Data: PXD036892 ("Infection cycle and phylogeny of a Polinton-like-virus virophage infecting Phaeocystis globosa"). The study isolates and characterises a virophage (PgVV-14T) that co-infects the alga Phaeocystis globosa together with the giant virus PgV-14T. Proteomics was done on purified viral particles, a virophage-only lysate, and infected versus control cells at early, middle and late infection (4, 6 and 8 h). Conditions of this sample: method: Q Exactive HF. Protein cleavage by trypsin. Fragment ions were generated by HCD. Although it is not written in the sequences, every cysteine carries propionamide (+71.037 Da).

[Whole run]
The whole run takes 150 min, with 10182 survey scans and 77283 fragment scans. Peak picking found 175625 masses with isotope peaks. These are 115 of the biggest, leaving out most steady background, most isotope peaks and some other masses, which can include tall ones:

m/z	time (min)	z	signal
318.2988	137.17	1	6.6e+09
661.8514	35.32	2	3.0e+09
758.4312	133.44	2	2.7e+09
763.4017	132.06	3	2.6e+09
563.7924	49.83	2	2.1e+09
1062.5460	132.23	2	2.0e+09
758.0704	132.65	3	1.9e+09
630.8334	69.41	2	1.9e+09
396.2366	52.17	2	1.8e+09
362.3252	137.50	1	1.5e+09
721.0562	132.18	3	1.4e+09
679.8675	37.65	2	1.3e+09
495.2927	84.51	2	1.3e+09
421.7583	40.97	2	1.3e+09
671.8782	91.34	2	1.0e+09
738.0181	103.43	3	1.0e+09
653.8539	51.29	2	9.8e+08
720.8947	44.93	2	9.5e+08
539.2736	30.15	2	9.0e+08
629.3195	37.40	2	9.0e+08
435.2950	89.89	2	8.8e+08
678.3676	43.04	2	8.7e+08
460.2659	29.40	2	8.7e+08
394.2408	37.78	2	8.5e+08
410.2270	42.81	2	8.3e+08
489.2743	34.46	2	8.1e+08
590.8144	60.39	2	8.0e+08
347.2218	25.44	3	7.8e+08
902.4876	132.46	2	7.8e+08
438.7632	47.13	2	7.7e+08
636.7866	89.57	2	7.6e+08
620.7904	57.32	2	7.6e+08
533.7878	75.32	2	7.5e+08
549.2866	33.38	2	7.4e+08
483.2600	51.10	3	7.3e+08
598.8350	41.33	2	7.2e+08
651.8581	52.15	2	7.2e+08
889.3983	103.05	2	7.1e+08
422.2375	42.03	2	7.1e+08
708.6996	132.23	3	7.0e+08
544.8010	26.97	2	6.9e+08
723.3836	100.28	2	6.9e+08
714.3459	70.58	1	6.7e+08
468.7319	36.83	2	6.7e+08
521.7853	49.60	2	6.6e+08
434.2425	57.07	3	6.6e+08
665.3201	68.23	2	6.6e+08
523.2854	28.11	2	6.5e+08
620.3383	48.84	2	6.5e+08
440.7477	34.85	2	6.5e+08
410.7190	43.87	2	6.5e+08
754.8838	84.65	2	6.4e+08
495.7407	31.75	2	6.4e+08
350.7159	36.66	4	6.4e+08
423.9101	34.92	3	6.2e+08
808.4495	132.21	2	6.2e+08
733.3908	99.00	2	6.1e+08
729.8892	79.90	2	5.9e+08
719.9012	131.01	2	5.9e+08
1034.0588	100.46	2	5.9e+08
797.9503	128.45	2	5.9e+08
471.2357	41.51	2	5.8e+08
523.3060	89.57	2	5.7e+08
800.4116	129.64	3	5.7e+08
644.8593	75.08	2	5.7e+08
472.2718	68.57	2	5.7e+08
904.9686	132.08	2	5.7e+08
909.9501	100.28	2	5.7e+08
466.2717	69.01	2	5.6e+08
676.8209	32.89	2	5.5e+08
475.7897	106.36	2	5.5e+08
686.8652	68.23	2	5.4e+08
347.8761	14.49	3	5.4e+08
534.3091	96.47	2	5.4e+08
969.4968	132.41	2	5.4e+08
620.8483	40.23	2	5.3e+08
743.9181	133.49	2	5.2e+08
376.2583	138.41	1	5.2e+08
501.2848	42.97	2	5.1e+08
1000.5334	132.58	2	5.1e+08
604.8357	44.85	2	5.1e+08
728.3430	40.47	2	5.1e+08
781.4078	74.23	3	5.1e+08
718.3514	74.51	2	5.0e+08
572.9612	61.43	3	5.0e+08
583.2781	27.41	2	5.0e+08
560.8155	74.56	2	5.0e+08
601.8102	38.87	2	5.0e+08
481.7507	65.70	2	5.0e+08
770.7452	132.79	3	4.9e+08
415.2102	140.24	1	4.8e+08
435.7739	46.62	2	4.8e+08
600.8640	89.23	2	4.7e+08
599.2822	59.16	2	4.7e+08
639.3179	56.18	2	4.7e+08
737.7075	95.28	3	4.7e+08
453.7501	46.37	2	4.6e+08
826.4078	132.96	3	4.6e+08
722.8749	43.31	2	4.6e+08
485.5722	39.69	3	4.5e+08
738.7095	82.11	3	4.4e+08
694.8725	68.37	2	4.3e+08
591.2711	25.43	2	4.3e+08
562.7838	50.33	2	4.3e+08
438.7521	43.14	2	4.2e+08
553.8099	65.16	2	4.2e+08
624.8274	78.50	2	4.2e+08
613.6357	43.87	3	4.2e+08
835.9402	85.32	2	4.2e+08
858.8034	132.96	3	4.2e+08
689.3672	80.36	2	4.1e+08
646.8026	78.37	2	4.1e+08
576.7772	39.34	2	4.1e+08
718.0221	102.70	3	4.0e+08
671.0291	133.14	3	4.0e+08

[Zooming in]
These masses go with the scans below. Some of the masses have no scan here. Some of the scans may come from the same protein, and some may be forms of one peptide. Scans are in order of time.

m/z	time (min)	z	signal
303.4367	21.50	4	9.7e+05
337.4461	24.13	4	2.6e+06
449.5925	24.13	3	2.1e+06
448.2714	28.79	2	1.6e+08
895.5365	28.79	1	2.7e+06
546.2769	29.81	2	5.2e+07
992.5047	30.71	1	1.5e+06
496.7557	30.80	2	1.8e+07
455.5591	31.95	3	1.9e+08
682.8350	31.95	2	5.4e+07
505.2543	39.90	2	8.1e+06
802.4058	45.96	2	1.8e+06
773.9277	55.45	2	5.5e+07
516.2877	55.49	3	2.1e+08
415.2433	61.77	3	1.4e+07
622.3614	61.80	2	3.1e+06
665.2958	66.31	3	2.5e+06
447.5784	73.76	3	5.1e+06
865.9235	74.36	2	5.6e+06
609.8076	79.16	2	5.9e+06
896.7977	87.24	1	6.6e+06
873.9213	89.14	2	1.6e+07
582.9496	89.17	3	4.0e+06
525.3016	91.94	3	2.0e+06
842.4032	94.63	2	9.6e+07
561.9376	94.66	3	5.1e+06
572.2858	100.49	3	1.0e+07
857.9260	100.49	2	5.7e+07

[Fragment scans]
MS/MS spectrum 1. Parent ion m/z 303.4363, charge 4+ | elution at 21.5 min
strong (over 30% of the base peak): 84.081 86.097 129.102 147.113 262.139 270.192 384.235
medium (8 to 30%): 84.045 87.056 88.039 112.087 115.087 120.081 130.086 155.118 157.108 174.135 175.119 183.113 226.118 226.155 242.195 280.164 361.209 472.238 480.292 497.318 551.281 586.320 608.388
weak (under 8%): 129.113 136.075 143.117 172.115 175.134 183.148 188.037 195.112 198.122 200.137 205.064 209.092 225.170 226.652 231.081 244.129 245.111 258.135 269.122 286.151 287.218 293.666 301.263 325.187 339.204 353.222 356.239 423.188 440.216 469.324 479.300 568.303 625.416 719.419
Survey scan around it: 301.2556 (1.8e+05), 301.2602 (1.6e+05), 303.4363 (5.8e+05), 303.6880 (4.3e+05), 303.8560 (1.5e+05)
Suggested sequence: not identified

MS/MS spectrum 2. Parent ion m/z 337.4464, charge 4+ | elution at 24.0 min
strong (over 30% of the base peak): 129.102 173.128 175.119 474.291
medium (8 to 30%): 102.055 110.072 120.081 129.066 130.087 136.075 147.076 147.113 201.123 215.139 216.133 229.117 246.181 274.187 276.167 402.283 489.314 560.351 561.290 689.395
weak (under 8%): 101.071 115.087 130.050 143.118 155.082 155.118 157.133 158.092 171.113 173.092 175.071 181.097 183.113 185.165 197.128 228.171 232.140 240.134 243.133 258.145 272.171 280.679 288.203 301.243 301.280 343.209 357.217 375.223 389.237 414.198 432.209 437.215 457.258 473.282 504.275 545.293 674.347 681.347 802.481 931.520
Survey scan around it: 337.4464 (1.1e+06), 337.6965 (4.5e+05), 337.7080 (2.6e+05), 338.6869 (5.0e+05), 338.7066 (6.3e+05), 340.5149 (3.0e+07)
Suggested sequence: ISSKELEASKVR
Reliability: confident, 99%
Alternative assignments: none close
What each peak is: 102.055 imm. E | 158.092 y1-NH3 | 173.128 a2 | 175.119 y1 | 183.113 b2-H2O | 201.123 b2 | 274.187 y2 | 280.679 y5++ | 402.283 y3 | 432.209 int(SSKE) | 457.258 y8-H2O++ | 489.314 y4 | 545.293 b5 | 560.351 y5 | 689.395 y6 | 802.481 y7 | 931.520 y8

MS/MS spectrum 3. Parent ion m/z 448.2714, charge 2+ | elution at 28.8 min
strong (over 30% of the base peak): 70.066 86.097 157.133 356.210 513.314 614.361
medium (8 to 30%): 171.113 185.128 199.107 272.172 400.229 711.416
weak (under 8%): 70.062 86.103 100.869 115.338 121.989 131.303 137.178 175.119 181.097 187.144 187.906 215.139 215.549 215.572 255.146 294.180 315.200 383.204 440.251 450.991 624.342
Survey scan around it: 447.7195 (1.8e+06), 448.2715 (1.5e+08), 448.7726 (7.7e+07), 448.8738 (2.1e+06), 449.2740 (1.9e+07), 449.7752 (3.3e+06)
Suggested sequence: LAPTIQPR
Reliability: confident, 99%
Alternative assignments: none close
What each peak is: 70.066 imm. P | 86.097 imm. L/I | 157.133 a2 | 171.113 int(PT-CO) | 175.119 y1 | 181.097 int(PT-H2O) | 185.128 b2 | 187.144 int(TI-CO) | 199.107 int(PT) | 215.139 int(TI) | 255.146 y2-NH3 | 272.172 y2 | 356.210 y6++ | 383.204 y3-NH3 | 400.229 y3 | 440.251 int(PTIQ) | 513.314 y4 | 614.361 y5 | 711.416 y6

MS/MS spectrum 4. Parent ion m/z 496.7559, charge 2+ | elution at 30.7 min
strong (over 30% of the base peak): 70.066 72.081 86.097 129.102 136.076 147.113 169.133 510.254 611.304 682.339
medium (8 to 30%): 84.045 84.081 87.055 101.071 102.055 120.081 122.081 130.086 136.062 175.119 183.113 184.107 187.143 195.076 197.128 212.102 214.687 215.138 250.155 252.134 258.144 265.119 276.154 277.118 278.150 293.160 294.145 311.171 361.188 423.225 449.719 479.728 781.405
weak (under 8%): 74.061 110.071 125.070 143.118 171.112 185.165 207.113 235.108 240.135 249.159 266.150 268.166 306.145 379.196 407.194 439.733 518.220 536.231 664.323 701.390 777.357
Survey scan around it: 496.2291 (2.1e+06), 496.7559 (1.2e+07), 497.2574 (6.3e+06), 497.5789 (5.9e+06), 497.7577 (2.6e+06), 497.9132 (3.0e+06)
Suggested sequence: NPVATSFEK
Reliability: confident, 99%
Alternative assignments: none close
What each peak is: 70.066 imm. P | 72.081 imm. V | 74.061 imm. T | 84.045 imm. E-H2O | 84.081 imm. K-NH3 | 87.055 a1 | 102.055 imm. E | 120.081 imm. F | 129.102 y1-H2O | 130.086 y1-NH3 | 143.118 int(VA-CO) | 147.113 y1 | 169.133 int(PV-CO) | 171.112 int(VA) | 184.107 a2 | 195.076 b2-NH3 | 197.128 int(PV) | 207.113 int(SF-CO) | 212.102 b2 | 235.108 int(SF) | 258.144 y2-H2O | 268.166 int(PVA) | 276.154 y2 | 277.118 int(FE) | 293.160 b3-H2O | 294.145 b3-NH3 | 311.171 b3 | 407.194 int(ATSF) | 423.225 y3 | 439.733 y8++ | 510.254 y4 | 611.304 y5 | 664.323 y6-H2O | 682.339 y6 | 781.405 y7

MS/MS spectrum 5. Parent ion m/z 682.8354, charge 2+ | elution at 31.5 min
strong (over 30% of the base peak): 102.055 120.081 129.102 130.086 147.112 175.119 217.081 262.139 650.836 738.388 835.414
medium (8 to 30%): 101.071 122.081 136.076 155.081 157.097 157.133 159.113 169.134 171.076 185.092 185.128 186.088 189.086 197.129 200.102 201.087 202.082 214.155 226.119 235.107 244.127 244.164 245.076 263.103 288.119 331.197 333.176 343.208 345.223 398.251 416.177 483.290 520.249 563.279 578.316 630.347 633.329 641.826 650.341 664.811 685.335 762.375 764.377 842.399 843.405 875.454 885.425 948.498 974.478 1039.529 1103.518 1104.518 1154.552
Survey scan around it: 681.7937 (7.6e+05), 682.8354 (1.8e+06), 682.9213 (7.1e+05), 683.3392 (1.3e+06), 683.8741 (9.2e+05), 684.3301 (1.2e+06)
Suggested sequence: ALGRPQDM(ox)FADK
Reliability: confident, 99%
Alternative assignments: none close
What each peak is: 101.071 imm. Q | 120.081 imm. F | 129.102 y1-H2O | 130.086 y1-NH3 | 147.112 y1 | 157.133 a2 | 185.128 b2 | 214.155 a3 | 244.127 y2-H2O | 262.139 y2 | 333.176 y3 | 398.251 b4 | 563.279 y5-CH4SO | 650.836 parent-CH4SO++ | 738.388 b7 | 885.425 b8 | 1039.529 b10-CH4SO | 1154.552 b11-CH4SO

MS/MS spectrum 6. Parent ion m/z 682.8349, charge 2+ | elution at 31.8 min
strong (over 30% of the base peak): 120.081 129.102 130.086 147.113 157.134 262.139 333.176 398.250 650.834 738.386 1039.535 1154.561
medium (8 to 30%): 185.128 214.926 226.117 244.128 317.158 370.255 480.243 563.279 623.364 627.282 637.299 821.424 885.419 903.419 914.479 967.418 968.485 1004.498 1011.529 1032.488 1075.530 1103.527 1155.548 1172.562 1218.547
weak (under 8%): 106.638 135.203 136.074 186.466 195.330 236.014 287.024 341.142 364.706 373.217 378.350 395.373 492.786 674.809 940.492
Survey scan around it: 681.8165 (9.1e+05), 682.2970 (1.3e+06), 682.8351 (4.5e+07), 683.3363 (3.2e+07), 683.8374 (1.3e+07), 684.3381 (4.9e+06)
Same precursor as scan 5 and at about the same time. Shared peaks include that scan's b2, b4, b7, b8, y1, y2 and y3.
Suggested sequence: ALGRPQDM(ox)FADK
Reliability: confident, 99%
Alternative assignments: none close
What each peak is: 120.081 imm. F | 129.102 y1-H2O | 130.086 y1-NH3 | 147.113 y1 | 157.134 a2 | 185.128 b2 | 226.117 int(PQ) | 244.128 y2-H2O | 262.139 y2 | 333.176 y3 | 341.142 int(PQD) | 370.255 a4 | 398.250 b4 | 480.243 y4 | 563.279 y5-CH4SO | 623.364 b6 | 627.282 y5 | 650.834 parent-CH4SO++ | 738.386 b7 | 821.424 b8-CH4SO | 885.419 b8 | 903.419 y8-CH4SO | 967.418 y8 | 1004.498 a9 | 1032.488 b9 | 1039.535 b10-CH4SO | 1075.530 a10 | 1103.527 b10 | 1154.561 b11-CH4SO | 1218.547 b11

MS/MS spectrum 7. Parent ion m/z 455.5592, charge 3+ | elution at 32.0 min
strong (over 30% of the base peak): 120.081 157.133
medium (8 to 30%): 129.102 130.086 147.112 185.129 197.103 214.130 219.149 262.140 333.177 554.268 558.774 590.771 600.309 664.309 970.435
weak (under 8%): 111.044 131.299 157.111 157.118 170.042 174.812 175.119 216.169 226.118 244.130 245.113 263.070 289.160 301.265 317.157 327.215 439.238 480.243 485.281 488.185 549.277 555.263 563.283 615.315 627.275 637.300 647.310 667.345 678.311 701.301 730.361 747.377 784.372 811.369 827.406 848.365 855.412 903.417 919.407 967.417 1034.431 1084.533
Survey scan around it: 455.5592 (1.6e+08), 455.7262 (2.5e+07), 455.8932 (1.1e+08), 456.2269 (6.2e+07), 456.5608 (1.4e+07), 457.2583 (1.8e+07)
The same neutral mass as scan 5, at another charge. Recurring here: that scan's b2, y1, y2 and y3.
Suggested sequence: ALGRPQDM(ox)FADK
Reliability: likely, 75%
Alternative assignments: none close
What each peak is: 120.081 imm. F | 129.102 y1-H2O | 130.086 y1-NH3 | 147.112 y1 | 157.133 a2 | 185.129 b2 | 214.130 int(GR) | 226.118 int(PQ) | 244.130 y2-H2O | 245.113 y2-NH3 | 262.140 y2 | 263.070 int(DM(ox)) | 327.215 int(LGR) | 333.177 y3 | 439.238 int(GRPQ) | 480.243 y4 | 558.774 y10-CH4SO++ | 563.283 y5-CH4SO | 590.771 y10++ | 615.315 y11-CH4SO++ | 627.275 y5 | 647.310 y11++ | 678.311 y6-CH4SO | 903.417 y8-CH4SO | 967.417 y8

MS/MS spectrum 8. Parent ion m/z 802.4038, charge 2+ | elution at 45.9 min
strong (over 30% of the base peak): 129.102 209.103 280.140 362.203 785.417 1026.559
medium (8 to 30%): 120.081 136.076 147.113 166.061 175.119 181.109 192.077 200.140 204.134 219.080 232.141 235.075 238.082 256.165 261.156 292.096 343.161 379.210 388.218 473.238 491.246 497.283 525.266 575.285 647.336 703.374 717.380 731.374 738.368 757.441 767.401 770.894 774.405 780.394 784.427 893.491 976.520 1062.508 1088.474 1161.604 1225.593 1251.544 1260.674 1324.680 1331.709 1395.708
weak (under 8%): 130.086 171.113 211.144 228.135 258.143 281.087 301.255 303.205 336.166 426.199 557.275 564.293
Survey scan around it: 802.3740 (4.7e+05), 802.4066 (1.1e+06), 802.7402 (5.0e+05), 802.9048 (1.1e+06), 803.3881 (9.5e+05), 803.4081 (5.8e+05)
Suggested sequence: AHAVGQM(ox)LGNTLYGR
Reliability: confident, 99%
Alternative assignments: none close
What each peak is: 136.076 imm. Y | 175.119 y1 | 181.109 a2 | 209.103 b2 | 228.135 int(AVG) | 232.141 y2 | 280.140 b3 | 379.210 b4 | 564.293 b6 | 780.394 y7 | 893.491 y8 | 976.520 y9-CH4SO | 1161.604 y11-CH4SO | 1225.593 y11 | 1260.674 y12-CH4SO | 1324.680 y12 | 1331.709 y13-CH4SO | 1395.708 y13

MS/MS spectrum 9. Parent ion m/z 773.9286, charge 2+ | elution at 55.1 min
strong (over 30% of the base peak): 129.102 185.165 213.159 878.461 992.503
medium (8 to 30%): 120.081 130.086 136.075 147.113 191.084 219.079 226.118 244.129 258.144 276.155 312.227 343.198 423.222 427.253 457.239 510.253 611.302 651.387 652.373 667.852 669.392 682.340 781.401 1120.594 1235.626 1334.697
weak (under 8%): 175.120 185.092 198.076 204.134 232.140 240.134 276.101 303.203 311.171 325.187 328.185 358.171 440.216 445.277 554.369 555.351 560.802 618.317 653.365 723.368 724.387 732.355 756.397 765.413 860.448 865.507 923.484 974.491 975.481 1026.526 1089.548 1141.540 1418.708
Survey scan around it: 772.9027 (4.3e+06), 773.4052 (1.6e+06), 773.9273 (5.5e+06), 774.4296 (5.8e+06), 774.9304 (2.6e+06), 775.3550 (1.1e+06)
Against scan 4, this peptide measures about 554.35 Da heavier. Shared peaks include scan 4's y1, y2, y3, y4, y5, y6 and y7. Shifted by that mass: scan 4's b3 to 865.507 (b8 here).
Suggested sequence: VIVDKNPVATSFEK
Reliability: confident, 99%
Alternative assignments: none close
What each peak is: 120.081 imm. F | 129.102 y1-H2O | 130.086 y1-NH3 | 147.113 y1 | 185.165 a2 | 213.159 b2 | 244.129 int(DK) | 258.144 y2-H2O | 276.155 y2 | 311.171 int(NPV) | 312.227 b3 | 328.185 int(IVD) | 343.198 int(VDK) | 358.171 int(DKN) | 423.222 y3 | 427.253 b4 | 457.239 int(VDKN) | 510.253 y4 | 555.351 b5 | 560.802 y10++ | 611.302 y5 | 618.317 y11++ | 651.387 b6-H2O | 667.852 y12++ | 669.392 b6 | 682.340 y6 | 724.387 y13++ | 765.413 parent-NH3++ | 781.401 y7 | 860.448 y8-H2O | 865.507 b8 | 878.461 y8 | 974.491 y9-H2O | 975.481 y9-NH3 | 992.503 y9 | 1120.594 y10 | 1235.626 y11 | 1334.697 y12

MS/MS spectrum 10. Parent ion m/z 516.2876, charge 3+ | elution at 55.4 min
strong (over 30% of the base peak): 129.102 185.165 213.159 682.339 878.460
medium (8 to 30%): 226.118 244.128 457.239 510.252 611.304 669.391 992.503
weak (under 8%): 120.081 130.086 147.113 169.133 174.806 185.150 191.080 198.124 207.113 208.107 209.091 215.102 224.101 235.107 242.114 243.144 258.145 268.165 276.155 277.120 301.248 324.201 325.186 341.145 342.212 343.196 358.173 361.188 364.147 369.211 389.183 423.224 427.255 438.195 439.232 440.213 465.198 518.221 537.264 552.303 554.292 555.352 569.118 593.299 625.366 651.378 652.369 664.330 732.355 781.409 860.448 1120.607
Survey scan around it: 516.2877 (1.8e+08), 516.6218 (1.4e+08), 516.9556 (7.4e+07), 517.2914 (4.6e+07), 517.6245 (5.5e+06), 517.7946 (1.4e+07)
Same neutral mass as scan 9, in a different charge state and at about the same time. Recurring here: scan 9's y3, y4, y5, y6, y7, y8, y9 and y10.
Suggested sequence: VIVDKNPVATSFEK
Reliability: confident, 99%
Alternative assignments: none close
What each peak is: 120.081 imm. F | 129.102 y1-H2O | 130.086 y1-NH3 | 147.113 y1 | 185.165 a2 | 207.113 int(SF-CO) | 213.159 b2 | 215.102 int(VD) | 235.107 int(SF) | 243.144 int(KN) | 244.128 int(DK) | 258.145 y2-H2O | 268.165 int(PVA) | 276.155 y2 | 277.120 int(FE) | 343.196 int(VDK) | 358.173 int(DKN) | 364.147 int(SFE) | 369.211 int(PVAT) | 423.224 y3 | 427.255 b4 | 457.239 int(VDKN) | 465.198 int(TSFE) | 510.252 y4 | 555.352 b5 | 611.304 y5 | 651.378 b6-H2O | 652.369 b6-NH3 | 664.330 y6-H2O | 669.391 b6 | 682.339 y6 | 781.409 y7 | 860.448 y8-H2O | 878.460 y8 | 992.503 y9 | 1120.607 y10

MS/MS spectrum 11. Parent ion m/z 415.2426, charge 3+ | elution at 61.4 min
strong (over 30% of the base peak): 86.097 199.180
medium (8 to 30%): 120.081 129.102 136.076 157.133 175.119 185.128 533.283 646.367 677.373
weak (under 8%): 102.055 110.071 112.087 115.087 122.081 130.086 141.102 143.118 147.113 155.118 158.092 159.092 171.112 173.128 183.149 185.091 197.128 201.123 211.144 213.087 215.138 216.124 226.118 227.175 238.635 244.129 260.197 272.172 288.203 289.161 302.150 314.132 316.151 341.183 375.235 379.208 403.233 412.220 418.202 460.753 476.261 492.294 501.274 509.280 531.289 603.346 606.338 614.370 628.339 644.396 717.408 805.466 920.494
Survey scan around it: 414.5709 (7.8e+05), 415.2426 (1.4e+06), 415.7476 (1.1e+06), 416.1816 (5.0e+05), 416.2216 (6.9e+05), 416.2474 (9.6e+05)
Suggested sequence: LIPDKANLGFR
Reliability: confident, 99%
Alternative assignments: none close
What each peak is: 86.097 imm. L/I | 112.087 imm. R-NH3 | 120.081 imm. F | 143.118 int(LG-CO) | 158.092 y1-NH3 | 171.112 int(LG) | 175.119 y1 | 183.149 int(IP-CO) | 185.091 int(PD-CO) | 199.180 a2 | 211.144 int(IP) | 213.087 int(PD) | 227.175 b2 | 244.129 int(DK) | 341.183 int(PDK) | 379.208 y3 | 403.233 y7++ | 412.220 int(PDKA) | 460.753 y8++ | 492.294 y4 | 509.280 y9++ | 606.338 y5 | 677.373 y6 | 805.466 y7 | 920.494 y8

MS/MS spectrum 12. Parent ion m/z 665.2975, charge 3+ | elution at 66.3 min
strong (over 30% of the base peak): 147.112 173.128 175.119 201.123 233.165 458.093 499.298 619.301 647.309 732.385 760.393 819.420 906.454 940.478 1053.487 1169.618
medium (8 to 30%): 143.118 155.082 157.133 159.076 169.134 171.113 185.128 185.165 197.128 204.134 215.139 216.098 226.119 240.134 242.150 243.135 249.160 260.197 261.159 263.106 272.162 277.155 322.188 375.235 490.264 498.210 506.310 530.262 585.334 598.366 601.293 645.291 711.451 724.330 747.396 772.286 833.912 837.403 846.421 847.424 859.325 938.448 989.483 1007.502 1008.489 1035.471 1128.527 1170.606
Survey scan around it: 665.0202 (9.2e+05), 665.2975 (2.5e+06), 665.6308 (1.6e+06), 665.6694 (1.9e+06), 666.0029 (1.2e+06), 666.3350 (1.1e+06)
Suggested sequence: ADAHDFDSQTSSLEDISR
Reliability: confident, 99%
Alternative assignments: none close
What each peak is: 159.076 a2 | 175.119 y1 | 375.235 y3 | 490.264 y4 | 601.293 y5-H2O | 619.301 y5 | 732.385 y6 | 772.286 b7 | 819.420 y7 | 859.325 b8 | 906.454 y8 | 989.483 y9-H2O | 1007.502 y9

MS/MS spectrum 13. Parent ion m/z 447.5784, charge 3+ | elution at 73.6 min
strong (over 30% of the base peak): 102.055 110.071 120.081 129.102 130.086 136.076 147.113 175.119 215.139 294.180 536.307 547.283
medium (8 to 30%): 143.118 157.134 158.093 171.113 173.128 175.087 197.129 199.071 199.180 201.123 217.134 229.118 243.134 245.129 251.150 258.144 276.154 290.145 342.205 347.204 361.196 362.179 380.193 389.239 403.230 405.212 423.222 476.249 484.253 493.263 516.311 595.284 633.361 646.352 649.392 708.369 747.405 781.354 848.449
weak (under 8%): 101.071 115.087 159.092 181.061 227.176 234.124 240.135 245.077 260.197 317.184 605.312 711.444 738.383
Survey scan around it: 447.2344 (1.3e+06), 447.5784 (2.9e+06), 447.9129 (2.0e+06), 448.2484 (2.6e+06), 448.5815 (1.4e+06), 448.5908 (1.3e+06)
Suggested sequence: LELHTNPFLEK
Reliability: confident, 99%
Alternative assignments: none close
What each peak is: 102.055 imm. E | 110.071 imm. H | 120.081 imm. F | 129.102 y1-H2O | 130.086 y1-NH3 | 147.113 y1 | 215.139 a2 | 217.134 int(PF-CO) | 243.134 b2 | 245.129 int(PF) | 251.150 int(LH) | 258.144 y2-H2O | 276.154 y2 | 317.184 y5++ | 380.193 int(ELH) | 389.239 y3 | 484.253 y8-H2O++ | 493.263 y8++ | 536.307 y4 | 605.312 y10-H2O++ | 633.361 y5 | 708.369 b6 | 747.405 y6 | 848.449 y7

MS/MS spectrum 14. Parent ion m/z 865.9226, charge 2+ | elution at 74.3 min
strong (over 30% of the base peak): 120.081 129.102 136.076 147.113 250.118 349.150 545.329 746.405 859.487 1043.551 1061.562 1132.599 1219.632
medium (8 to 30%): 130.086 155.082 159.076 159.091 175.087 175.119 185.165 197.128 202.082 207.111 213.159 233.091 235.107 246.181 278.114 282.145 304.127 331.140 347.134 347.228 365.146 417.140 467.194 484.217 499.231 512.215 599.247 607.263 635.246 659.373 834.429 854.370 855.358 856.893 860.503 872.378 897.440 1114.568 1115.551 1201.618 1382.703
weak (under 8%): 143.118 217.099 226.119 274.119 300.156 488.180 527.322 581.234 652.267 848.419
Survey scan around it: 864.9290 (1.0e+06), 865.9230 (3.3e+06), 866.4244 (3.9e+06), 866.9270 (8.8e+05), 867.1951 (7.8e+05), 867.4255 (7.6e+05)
Suggested sequence: FSNYSAW(ox)LSNPTTVK
Reliability: probable, 90%
Alternative assignments: none close
What each peak is: 120.081 imm. F | 129.102 y1-H2O | 130.086 y1-NH3 | 136.076 imm. Y | 147.113 y1 | 159.076 int(SA) | 159.091 imm. W | 202.082 int(SN) | 207.111 a2 | 217.099 b2-H2O | 235.107 b2 | 246.181 y2 | 250.118 int(NY-CO) | 274.119 int(AW(ox)) | 278.114 int(NY) | 282.145 int(PTT-H2O) | 300.156 int(PTT) | 331.140 b3-H2O | 347.134 int(SNY-H2O) | 347.228 y3 | 349.150 b3 | 365.146 int(SNY) | 484.217 a4 | 512.215 b4 | 527.322 y5-H2O | 545.329 y5 | 581.234 b5-H2O | 599.247 b5 | 652.267 b6-H2O | 659.373 y6 | 746.405 y7 | 859.487 y8 | 1043.551 y9-H2O | 1061.562 y9 | 1132.599 y10 | 1201.618 y11-H2O | 1219.632 y11 | 1382.703 y12

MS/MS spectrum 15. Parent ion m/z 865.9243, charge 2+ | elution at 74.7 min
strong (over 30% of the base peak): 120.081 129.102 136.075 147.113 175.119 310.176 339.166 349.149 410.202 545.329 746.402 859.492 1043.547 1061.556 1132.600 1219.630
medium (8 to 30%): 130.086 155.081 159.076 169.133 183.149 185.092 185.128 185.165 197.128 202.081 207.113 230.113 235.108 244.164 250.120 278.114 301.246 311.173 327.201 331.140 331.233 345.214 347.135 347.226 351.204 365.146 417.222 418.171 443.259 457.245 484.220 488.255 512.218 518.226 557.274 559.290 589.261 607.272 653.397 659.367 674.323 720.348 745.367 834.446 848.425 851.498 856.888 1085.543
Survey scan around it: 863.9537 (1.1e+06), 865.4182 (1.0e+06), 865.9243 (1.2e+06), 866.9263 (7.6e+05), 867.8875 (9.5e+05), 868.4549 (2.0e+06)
The same precursor as scan 14 and at about the same time. Shared peaks include scan 14's y3, y5, y6, y7, y8, y9, y10 and y11.
Suggested sequence: FSNYSAW(ox)LSNPTTVK
Reliability: probable, 90%
Alternative assignments: none close
What each peak is: 120.081 imm. F | 129.102 y1-H2O | 130.086 y1-NH3 | 136.075 imm. Y | 147.113 y1 | 159.076 int(SA) | 202.081 int(SN) | 207.113 a2 | 235.108 b2 | 250.120 int(NY-CO) | 278.114 int(NY) | 331.140 b3-H2O | 347.135 int(SNY-H2O) | 347.226 y3 | 349.149 b3 | 365.146 int(SNY) | 484.220 a4 | 512.218 b4 | 545.329 y5 | 659.367 y6 | 746.402 y7 | 859.492 y8 | 1043.547 y9-H2O | 1061.556 y9 | 1132.600 y10 | 1219.630 y11

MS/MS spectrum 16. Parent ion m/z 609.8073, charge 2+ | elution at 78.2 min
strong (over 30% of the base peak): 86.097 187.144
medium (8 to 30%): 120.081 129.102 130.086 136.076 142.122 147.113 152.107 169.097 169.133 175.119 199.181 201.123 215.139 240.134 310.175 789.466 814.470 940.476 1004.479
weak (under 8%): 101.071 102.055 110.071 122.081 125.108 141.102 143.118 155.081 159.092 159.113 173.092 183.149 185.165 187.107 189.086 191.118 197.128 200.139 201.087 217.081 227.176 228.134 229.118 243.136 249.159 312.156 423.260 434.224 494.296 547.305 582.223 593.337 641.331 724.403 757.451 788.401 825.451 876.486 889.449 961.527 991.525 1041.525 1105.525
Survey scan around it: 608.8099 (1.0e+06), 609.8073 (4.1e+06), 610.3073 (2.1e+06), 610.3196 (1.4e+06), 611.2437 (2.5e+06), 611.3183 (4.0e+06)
Suggested sequence: LTDTFM(ox)ALYK
Reliability: confident, 99%
Alternative assignments: none close
What each peak is: 86.097 imm. L/I | 120.081 imm. F | 129.102 y1-H2O | 130.086 y1-NH3 | 136.076 imm. Y | 147.113 y1 | 187.144 a2 | 189.086 int(TD-CO) | 197.128 b2-H2O | 215.139 b2 | 217.081 int(TD) | 310.175 y2 | 312.156 b3-H2O | 423.260 y3 | 494.296 y4 | 641.331 y5 | 724.403 y6-CH4SO | 788.401 y6 | 825.451 y7-CH4SO | 889.449 y7 | 940.476 y8-CH4SO | 1004.479 y8 | 1041.525 y9-CH4SO | 1105.525 y9

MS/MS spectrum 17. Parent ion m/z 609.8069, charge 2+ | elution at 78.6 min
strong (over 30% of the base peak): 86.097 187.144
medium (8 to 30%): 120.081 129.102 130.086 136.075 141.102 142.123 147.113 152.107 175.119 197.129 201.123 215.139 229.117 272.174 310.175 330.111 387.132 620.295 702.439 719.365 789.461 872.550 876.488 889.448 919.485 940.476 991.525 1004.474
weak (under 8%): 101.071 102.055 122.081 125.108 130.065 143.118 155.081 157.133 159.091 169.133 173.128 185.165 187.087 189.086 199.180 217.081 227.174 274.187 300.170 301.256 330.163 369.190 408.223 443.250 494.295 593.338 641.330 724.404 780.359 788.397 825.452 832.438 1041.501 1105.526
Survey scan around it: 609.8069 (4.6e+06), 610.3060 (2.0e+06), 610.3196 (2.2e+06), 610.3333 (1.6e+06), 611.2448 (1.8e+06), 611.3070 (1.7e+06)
The same precursor as scan 16 and at about the same time. The peaks in common include that scan's y1, y2, y4, y5, y6, y7, y8 and y9.
Suggested sequence: LTDTFM(ox)ALYK
Reliability: confident, 99%
Alternative assignments: none close
What each peak is: 86.097 imm. L/I | 120.081 imm. F | 129.102 y1-H2O | 130.086 y1-NH3 | 136.075 imm. Y | 147.113 y1 | 187.144 a2 | 189.086 int(TD-CO) | 197.129 b2-H2O | 215.139 b2 | 217.081 int(TD) | 310.175 y2 | 330.163 b3 | 494.295 y4 | 641.330 y5 | 724.404 y6-CH4SO | 788.397 y6 | 825.452 y7-CH4SO | 889.448 y7 | 940.476 y8-CH4SO | 1004.474 y8 | 1105.526 y9

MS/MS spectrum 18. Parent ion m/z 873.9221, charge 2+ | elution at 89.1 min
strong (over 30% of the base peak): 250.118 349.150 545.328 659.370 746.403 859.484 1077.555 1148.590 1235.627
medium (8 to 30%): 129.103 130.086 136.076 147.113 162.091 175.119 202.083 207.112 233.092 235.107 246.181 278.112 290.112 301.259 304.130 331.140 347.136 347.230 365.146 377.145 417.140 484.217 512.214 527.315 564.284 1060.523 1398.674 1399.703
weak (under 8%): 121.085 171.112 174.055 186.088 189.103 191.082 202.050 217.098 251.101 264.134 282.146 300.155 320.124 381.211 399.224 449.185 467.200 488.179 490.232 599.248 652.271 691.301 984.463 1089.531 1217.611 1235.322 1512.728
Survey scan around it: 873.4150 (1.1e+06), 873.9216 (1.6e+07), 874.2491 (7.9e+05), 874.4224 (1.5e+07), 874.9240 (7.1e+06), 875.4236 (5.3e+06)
Against scan 15, this peptide measures about 16.00 Da heavier. Shared peaks include scan 15's b3, b4, y1, y3, y5, y6, y7 and y8. Moved by the same mass: that scan's y9 to 1077.555, y10 to 1148.590, y11 to 1235.627.
Suggested sequence: FSNYSAW(diox)LSNPTTVK
Reliability: probable, 90%
Alternative assignments: none close
What each peak is: 129.103 y1-H2O | 130.086 y1-NH3 | 136.076 imm. Y | 147.113 y1 | 202.083 int(SN) | 207.112 a2 | 217.098 b2-H2O | 233.092 int(YS-H2O) | 235.107 b2 | 246.181 y2 | 250.118 int(NY-CO) | 251.101 int(YS) | 278.112 int(NY) | 282.146 int(PTT-H2O) | 290.112 int(AW(diox)) | 300.155 int(PTT) | 331.140 b3-H2O | 347.136 int(SNY-H2O) | 347.230 y3 | 349.150 b3 | 365.146 int(SNY) | 377.145 int(SAW(diox)) | 399.224 int(PTTV) | 484.217 a4 | 490.232 int(SAW(diox)L) | 512.214 b4 | 527.315 y5-H2O | 545.328 y5 | 599.248 b5 | 652.271 b6-H2O | 659.370 y6 | 746.403 y7 | 859.484 y8 | 1060.523 y9-NH3 | 1077.555 y9 | 1148.590 y10 | 1217.611 y11-H2O | 1235.627 y11 | 1398.674 y12 | 1512.728 y13

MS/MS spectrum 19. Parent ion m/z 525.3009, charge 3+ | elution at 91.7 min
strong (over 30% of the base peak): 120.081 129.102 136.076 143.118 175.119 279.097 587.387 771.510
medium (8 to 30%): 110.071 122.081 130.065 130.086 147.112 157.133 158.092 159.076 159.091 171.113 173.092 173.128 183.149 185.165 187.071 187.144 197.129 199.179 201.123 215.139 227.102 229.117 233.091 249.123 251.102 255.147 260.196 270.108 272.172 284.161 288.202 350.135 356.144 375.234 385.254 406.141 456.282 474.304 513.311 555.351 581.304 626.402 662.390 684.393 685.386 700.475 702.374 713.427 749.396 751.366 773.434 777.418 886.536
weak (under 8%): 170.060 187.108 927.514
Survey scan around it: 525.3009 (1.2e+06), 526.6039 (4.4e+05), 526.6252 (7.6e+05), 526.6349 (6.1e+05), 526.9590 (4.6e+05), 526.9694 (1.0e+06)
Suggested sequence: K(me)VDVVELDGM(ox)VVLK
Reliability: unlikely, 20%
Alternative assignments: KVD(me)VVELDGM(ox)VVLK - unlikely, 15%
The site of the modification is ambiguous.
What each peak is for the leading candidate: 129.102 y1-H2O | 130.086 y1-NH3 | 147.112 y1 | 260.196 y2 | 456.282 b4 | 555.351 b5 | 662.390 y6 | 684.393 b6 | 777.418 y7

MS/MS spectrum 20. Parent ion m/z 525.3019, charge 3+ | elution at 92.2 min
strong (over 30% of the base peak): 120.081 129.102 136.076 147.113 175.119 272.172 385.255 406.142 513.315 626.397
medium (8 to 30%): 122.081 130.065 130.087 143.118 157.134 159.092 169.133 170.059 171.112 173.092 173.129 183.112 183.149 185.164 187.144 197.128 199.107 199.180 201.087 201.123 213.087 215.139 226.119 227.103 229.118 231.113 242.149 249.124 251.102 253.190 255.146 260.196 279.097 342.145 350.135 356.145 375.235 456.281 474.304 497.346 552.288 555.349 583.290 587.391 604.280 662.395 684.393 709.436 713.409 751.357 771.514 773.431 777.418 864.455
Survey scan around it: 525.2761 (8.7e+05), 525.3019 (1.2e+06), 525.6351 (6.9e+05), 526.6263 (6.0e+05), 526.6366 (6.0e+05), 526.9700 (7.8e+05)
Suggested sequence: K(me)VDVVELDGM(ox)VVLK
Reliability: unlikely, 20%
Alternative assignments: KVD(me)VVELDGM(ox)VVLK - unlikely, 15%
The site of the modification is ambiguous.
What each peak is for the leading candidate: 129.102 y1-H2O | 130.087 y1-NH3 | 147.113 y1 | 260.196 y2 | 456.281 b4 | 555.349 b5 | 662.395 y6 | 684.393 b6 | 777.418 y7

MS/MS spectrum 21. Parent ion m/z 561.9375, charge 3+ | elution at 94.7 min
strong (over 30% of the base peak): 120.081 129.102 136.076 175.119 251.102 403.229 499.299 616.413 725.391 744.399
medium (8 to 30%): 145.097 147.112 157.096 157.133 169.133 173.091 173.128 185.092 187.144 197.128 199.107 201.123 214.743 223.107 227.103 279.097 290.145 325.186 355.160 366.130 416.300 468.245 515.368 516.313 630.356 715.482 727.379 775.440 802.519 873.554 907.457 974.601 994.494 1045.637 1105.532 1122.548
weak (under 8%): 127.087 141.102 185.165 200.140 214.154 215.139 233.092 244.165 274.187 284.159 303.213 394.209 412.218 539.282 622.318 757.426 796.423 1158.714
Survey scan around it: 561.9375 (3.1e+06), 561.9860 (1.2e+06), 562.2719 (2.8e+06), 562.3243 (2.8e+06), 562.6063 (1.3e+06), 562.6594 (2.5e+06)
Suggested sequence: DYSPVQSYNNLLDR
Reliability: confident, 99%
Alternative assignments: none close
What each peak is: 136.076 imm. Y | 175.119 y1 | 251.102 a2 | 279.097 b2 | 284.159 int(SPV) | 290.145 y2 | 325.186 int(PVQ) | 366.130 b3 | 403.229 y3 | 412.218 int(SPVQ) | 516.313 y4 | 630.356 y5 | 744.399 y6 | 907.457 y7 | 994.494 y8 | 1105.532 y9-NH3 | 1122.548 y9

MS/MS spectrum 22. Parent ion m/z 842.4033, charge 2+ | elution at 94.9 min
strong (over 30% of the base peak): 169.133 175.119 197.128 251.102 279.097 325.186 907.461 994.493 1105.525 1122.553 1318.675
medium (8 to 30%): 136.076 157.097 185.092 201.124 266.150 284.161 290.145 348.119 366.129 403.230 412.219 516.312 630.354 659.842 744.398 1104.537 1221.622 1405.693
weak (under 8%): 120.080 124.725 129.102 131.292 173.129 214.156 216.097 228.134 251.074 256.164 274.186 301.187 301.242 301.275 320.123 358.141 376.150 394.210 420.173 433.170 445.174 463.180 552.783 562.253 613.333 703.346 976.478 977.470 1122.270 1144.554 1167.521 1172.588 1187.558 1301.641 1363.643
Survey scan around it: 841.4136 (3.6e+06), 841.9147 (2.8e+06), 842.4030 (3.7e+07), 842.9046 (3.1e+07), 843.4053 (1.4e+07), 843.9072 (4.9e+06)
The same neutral mass as scan 21, at another charge and at about the same time. Shared peaks include scan 21's y2, y3, y4, y5, y6, y7, y8 and y9.
Suggested sequence: DYSPVQSYNNLLDR
Reliability: confident, 99%
Alternative assignments: none close
What each peak is: 136.076 imm. Y | 157.097 int(SP-CO) | 169.133 int(PV-CO) | 175.119 y1 | 185.092 int(SP) | 197.128 int(PV) | 216.097 int(QS) | 228.134 int(VQ) | 251.102 a2 | 266.150 int(SPV-H2O) | 279.097 b2 | 284.161 int(SPV) | 290.145 y2 | 325.186 int(PVQ) | 348.119 b3-H2O | 366.129 b3 | 403.230 y3 | 412.219 int(SPVQ) | 445.174 b4-H2O | 463.180 b4 | 516.312 y4 | 562.253 b5 | 613.333 y5-NH3 | 630.354 y5 | 659.842 y11++ | 703.346 y12++ | 744.398 y6 | 907.461 y7 | 976.478 y8-H2O | 977.470 y8-NH3 | 994.493 y8 | 1104.537 y9-H2O | 1105.525 y9-NH3 | 1122.553 y9 | 1221.622 y10 | 1301.641 y11-NH3 | 1318.675 y11 | 1405.693 y12

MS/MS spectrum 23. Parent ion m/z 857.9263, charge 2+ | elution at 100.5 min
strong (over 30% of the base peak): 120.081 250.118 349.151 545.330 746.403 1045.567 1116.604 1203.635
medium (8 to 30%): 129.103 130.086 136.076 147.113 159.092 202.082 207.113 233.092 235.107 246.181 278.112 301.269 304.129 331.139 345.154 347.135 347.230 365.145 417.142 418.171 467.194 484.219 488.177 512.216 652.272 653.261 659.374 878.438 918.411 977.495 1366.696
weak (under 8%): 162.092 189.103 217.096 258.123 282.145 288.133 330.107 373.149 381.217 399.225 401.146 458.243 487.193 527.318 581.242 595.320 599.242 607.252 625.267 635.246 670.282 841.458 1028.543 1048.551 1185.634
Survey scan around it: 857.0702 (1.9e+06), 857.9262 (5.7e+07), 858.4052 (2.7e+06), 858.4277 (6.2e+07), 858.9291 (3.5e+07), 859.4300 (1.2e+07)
Against scan 14, this peptide measures about 15.99 Da lighter. The peaks in common include that scan's b4, b5, y1, y2, y3, y5, y6 and y7. Moved by the same mass: scan 14's y9 to 1045.567, y10 to 1116.604, y11 to 1203.635, y12 to 1366.696.
Suggested sequence: FSNYSAWLSNPTTVK
Reliability: confident, 99%
Alternative assignments: none close
What each peak is: 120.081 imm. F | 129.103 y1-H2O | 130.086 y1-NH3 | 136.076 imm. Y | 147.113 y1 | 159.092 imm. W | 202.082 int(SN) | 207.113 a2 | 217.096 b2-H2O | 235.107 b2 | 246.181 y2 | 250.118 int(NY-CO) | 258.123 int(AW) | 278.112 int(NY) | 331.139 b3-H2O | 345.154 int(SAW) | 347.135 int(SNY-H2O) | 347.230 y3 | 349.151 b3 | 365.145 int(SNY) | 399.225 int(PTTV) | 458.243 int(SAWL) | 484.219 a4 | 512.216 b4 | 527.318 y5-H2O | 545.330 y5 | 599.242 b5 | 652.272 b6-H2O | 653.261 b6-NH3 | 659.374 y6 | 670.282 b6 | 746.403 y7 | 1028.543 y9-NH3 | 1045.567 y9 | 1116.604 y10 | 1185.634 y11-H2O | 1203.635 y11 | 1366.696 y12

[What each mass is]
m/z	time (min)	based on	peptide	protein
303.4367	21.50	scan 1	unknown	-
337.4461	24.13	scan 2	ISSKELEASKVR	psaA
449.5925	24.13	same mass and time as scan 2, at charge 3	ISSKELEASKVR	psaA
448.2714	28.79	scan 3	LAPTIQPR	psaA
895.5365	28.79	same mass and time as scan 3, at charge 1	LAPTIQPR	psaA
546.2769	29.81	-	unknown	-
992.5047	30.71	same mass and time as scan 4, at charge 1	NPVATSFEK	psaA
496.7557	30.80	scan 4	NPVATSFEK	psaA
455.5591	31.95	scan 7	ALGRPQDM(ox)FADK (uncertain)	psaA, if the peptide is right
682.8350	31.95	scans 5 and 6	ALGRPQDM(ox)FADK	psaA
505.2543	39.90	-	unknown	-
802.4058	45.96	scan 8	AHAVGQM(ox)LGNTLYGR	Proteasome subunit beta (A0A7S0NAI0)
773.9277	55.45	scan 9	VIVDKNPVATSFEK	psaA
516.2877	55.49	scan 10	VIVDKNPVATSFEK	psaA
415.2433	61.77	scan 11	LIPDKANLGFR	psaA
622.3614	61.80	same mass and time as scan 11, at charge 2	LIPDKANLGFR	psaA
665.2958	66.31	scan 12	ADAHDFDSQTSSLEDISR	psaA
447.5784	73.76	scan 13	LELHTNPFLEK	MPN domain-containing protein (A0A7S0NGY4)
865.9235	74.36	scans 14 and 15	FSNYSAW(ox)LSNPTTVK	psaA
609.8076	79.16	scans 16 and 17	LTDTFM(ox)ALYK	MPN domain-containing protein (A0A7S0NGY4)
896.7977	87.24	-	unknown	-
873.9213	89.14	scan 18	FSNYSAW(diox)LSNPTTVK	psaA
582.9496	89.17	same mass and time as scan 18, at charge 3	FSNYSAW(diox)LSNPTTVK	psaA
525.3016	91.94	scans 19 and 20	K(me)VDVVELDGM(ox)VVLK (only a guess)	MPN domain-containing protein (A0A7S0NGY4), if the peptide is right
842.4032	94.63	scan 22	DYSPVQSYNNLLDR	psaA
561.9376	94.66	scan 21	DYSPVQSYNNLLDR	psaA
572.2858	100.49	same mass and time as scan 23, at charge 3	FSNYSAWLSNPTTVK	psaA
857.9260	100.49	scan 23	FSNYSAWLSNPTTVK	psaA

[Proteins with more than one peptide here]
- Scans 2, 3, 4, 5, 6, 9, 10, 11, 12, 14, 15, 18, 21, 22 and 23: 9 peptides of Photosystem I P700 chlorophyll a apoprotein A1 (psaA, A0A891ZPV1, Phaeocystis globosa). These scans cover residues 3-28, 54-71, 98-112, 416-429, 464-475, 562-572 and 710-717 of its 752 residues. Scan 7 may belong here too.
- Scans 13, 16 and 17: 2 peptides of MPN domain-containing protein (PANT1444_LOCUS22135, A0A7S0NGY4, Phaeocystis antarctica). These scans cover residues 179-188 and 244-254 of its 368 residues. Scans 19 and 20 may belong here too.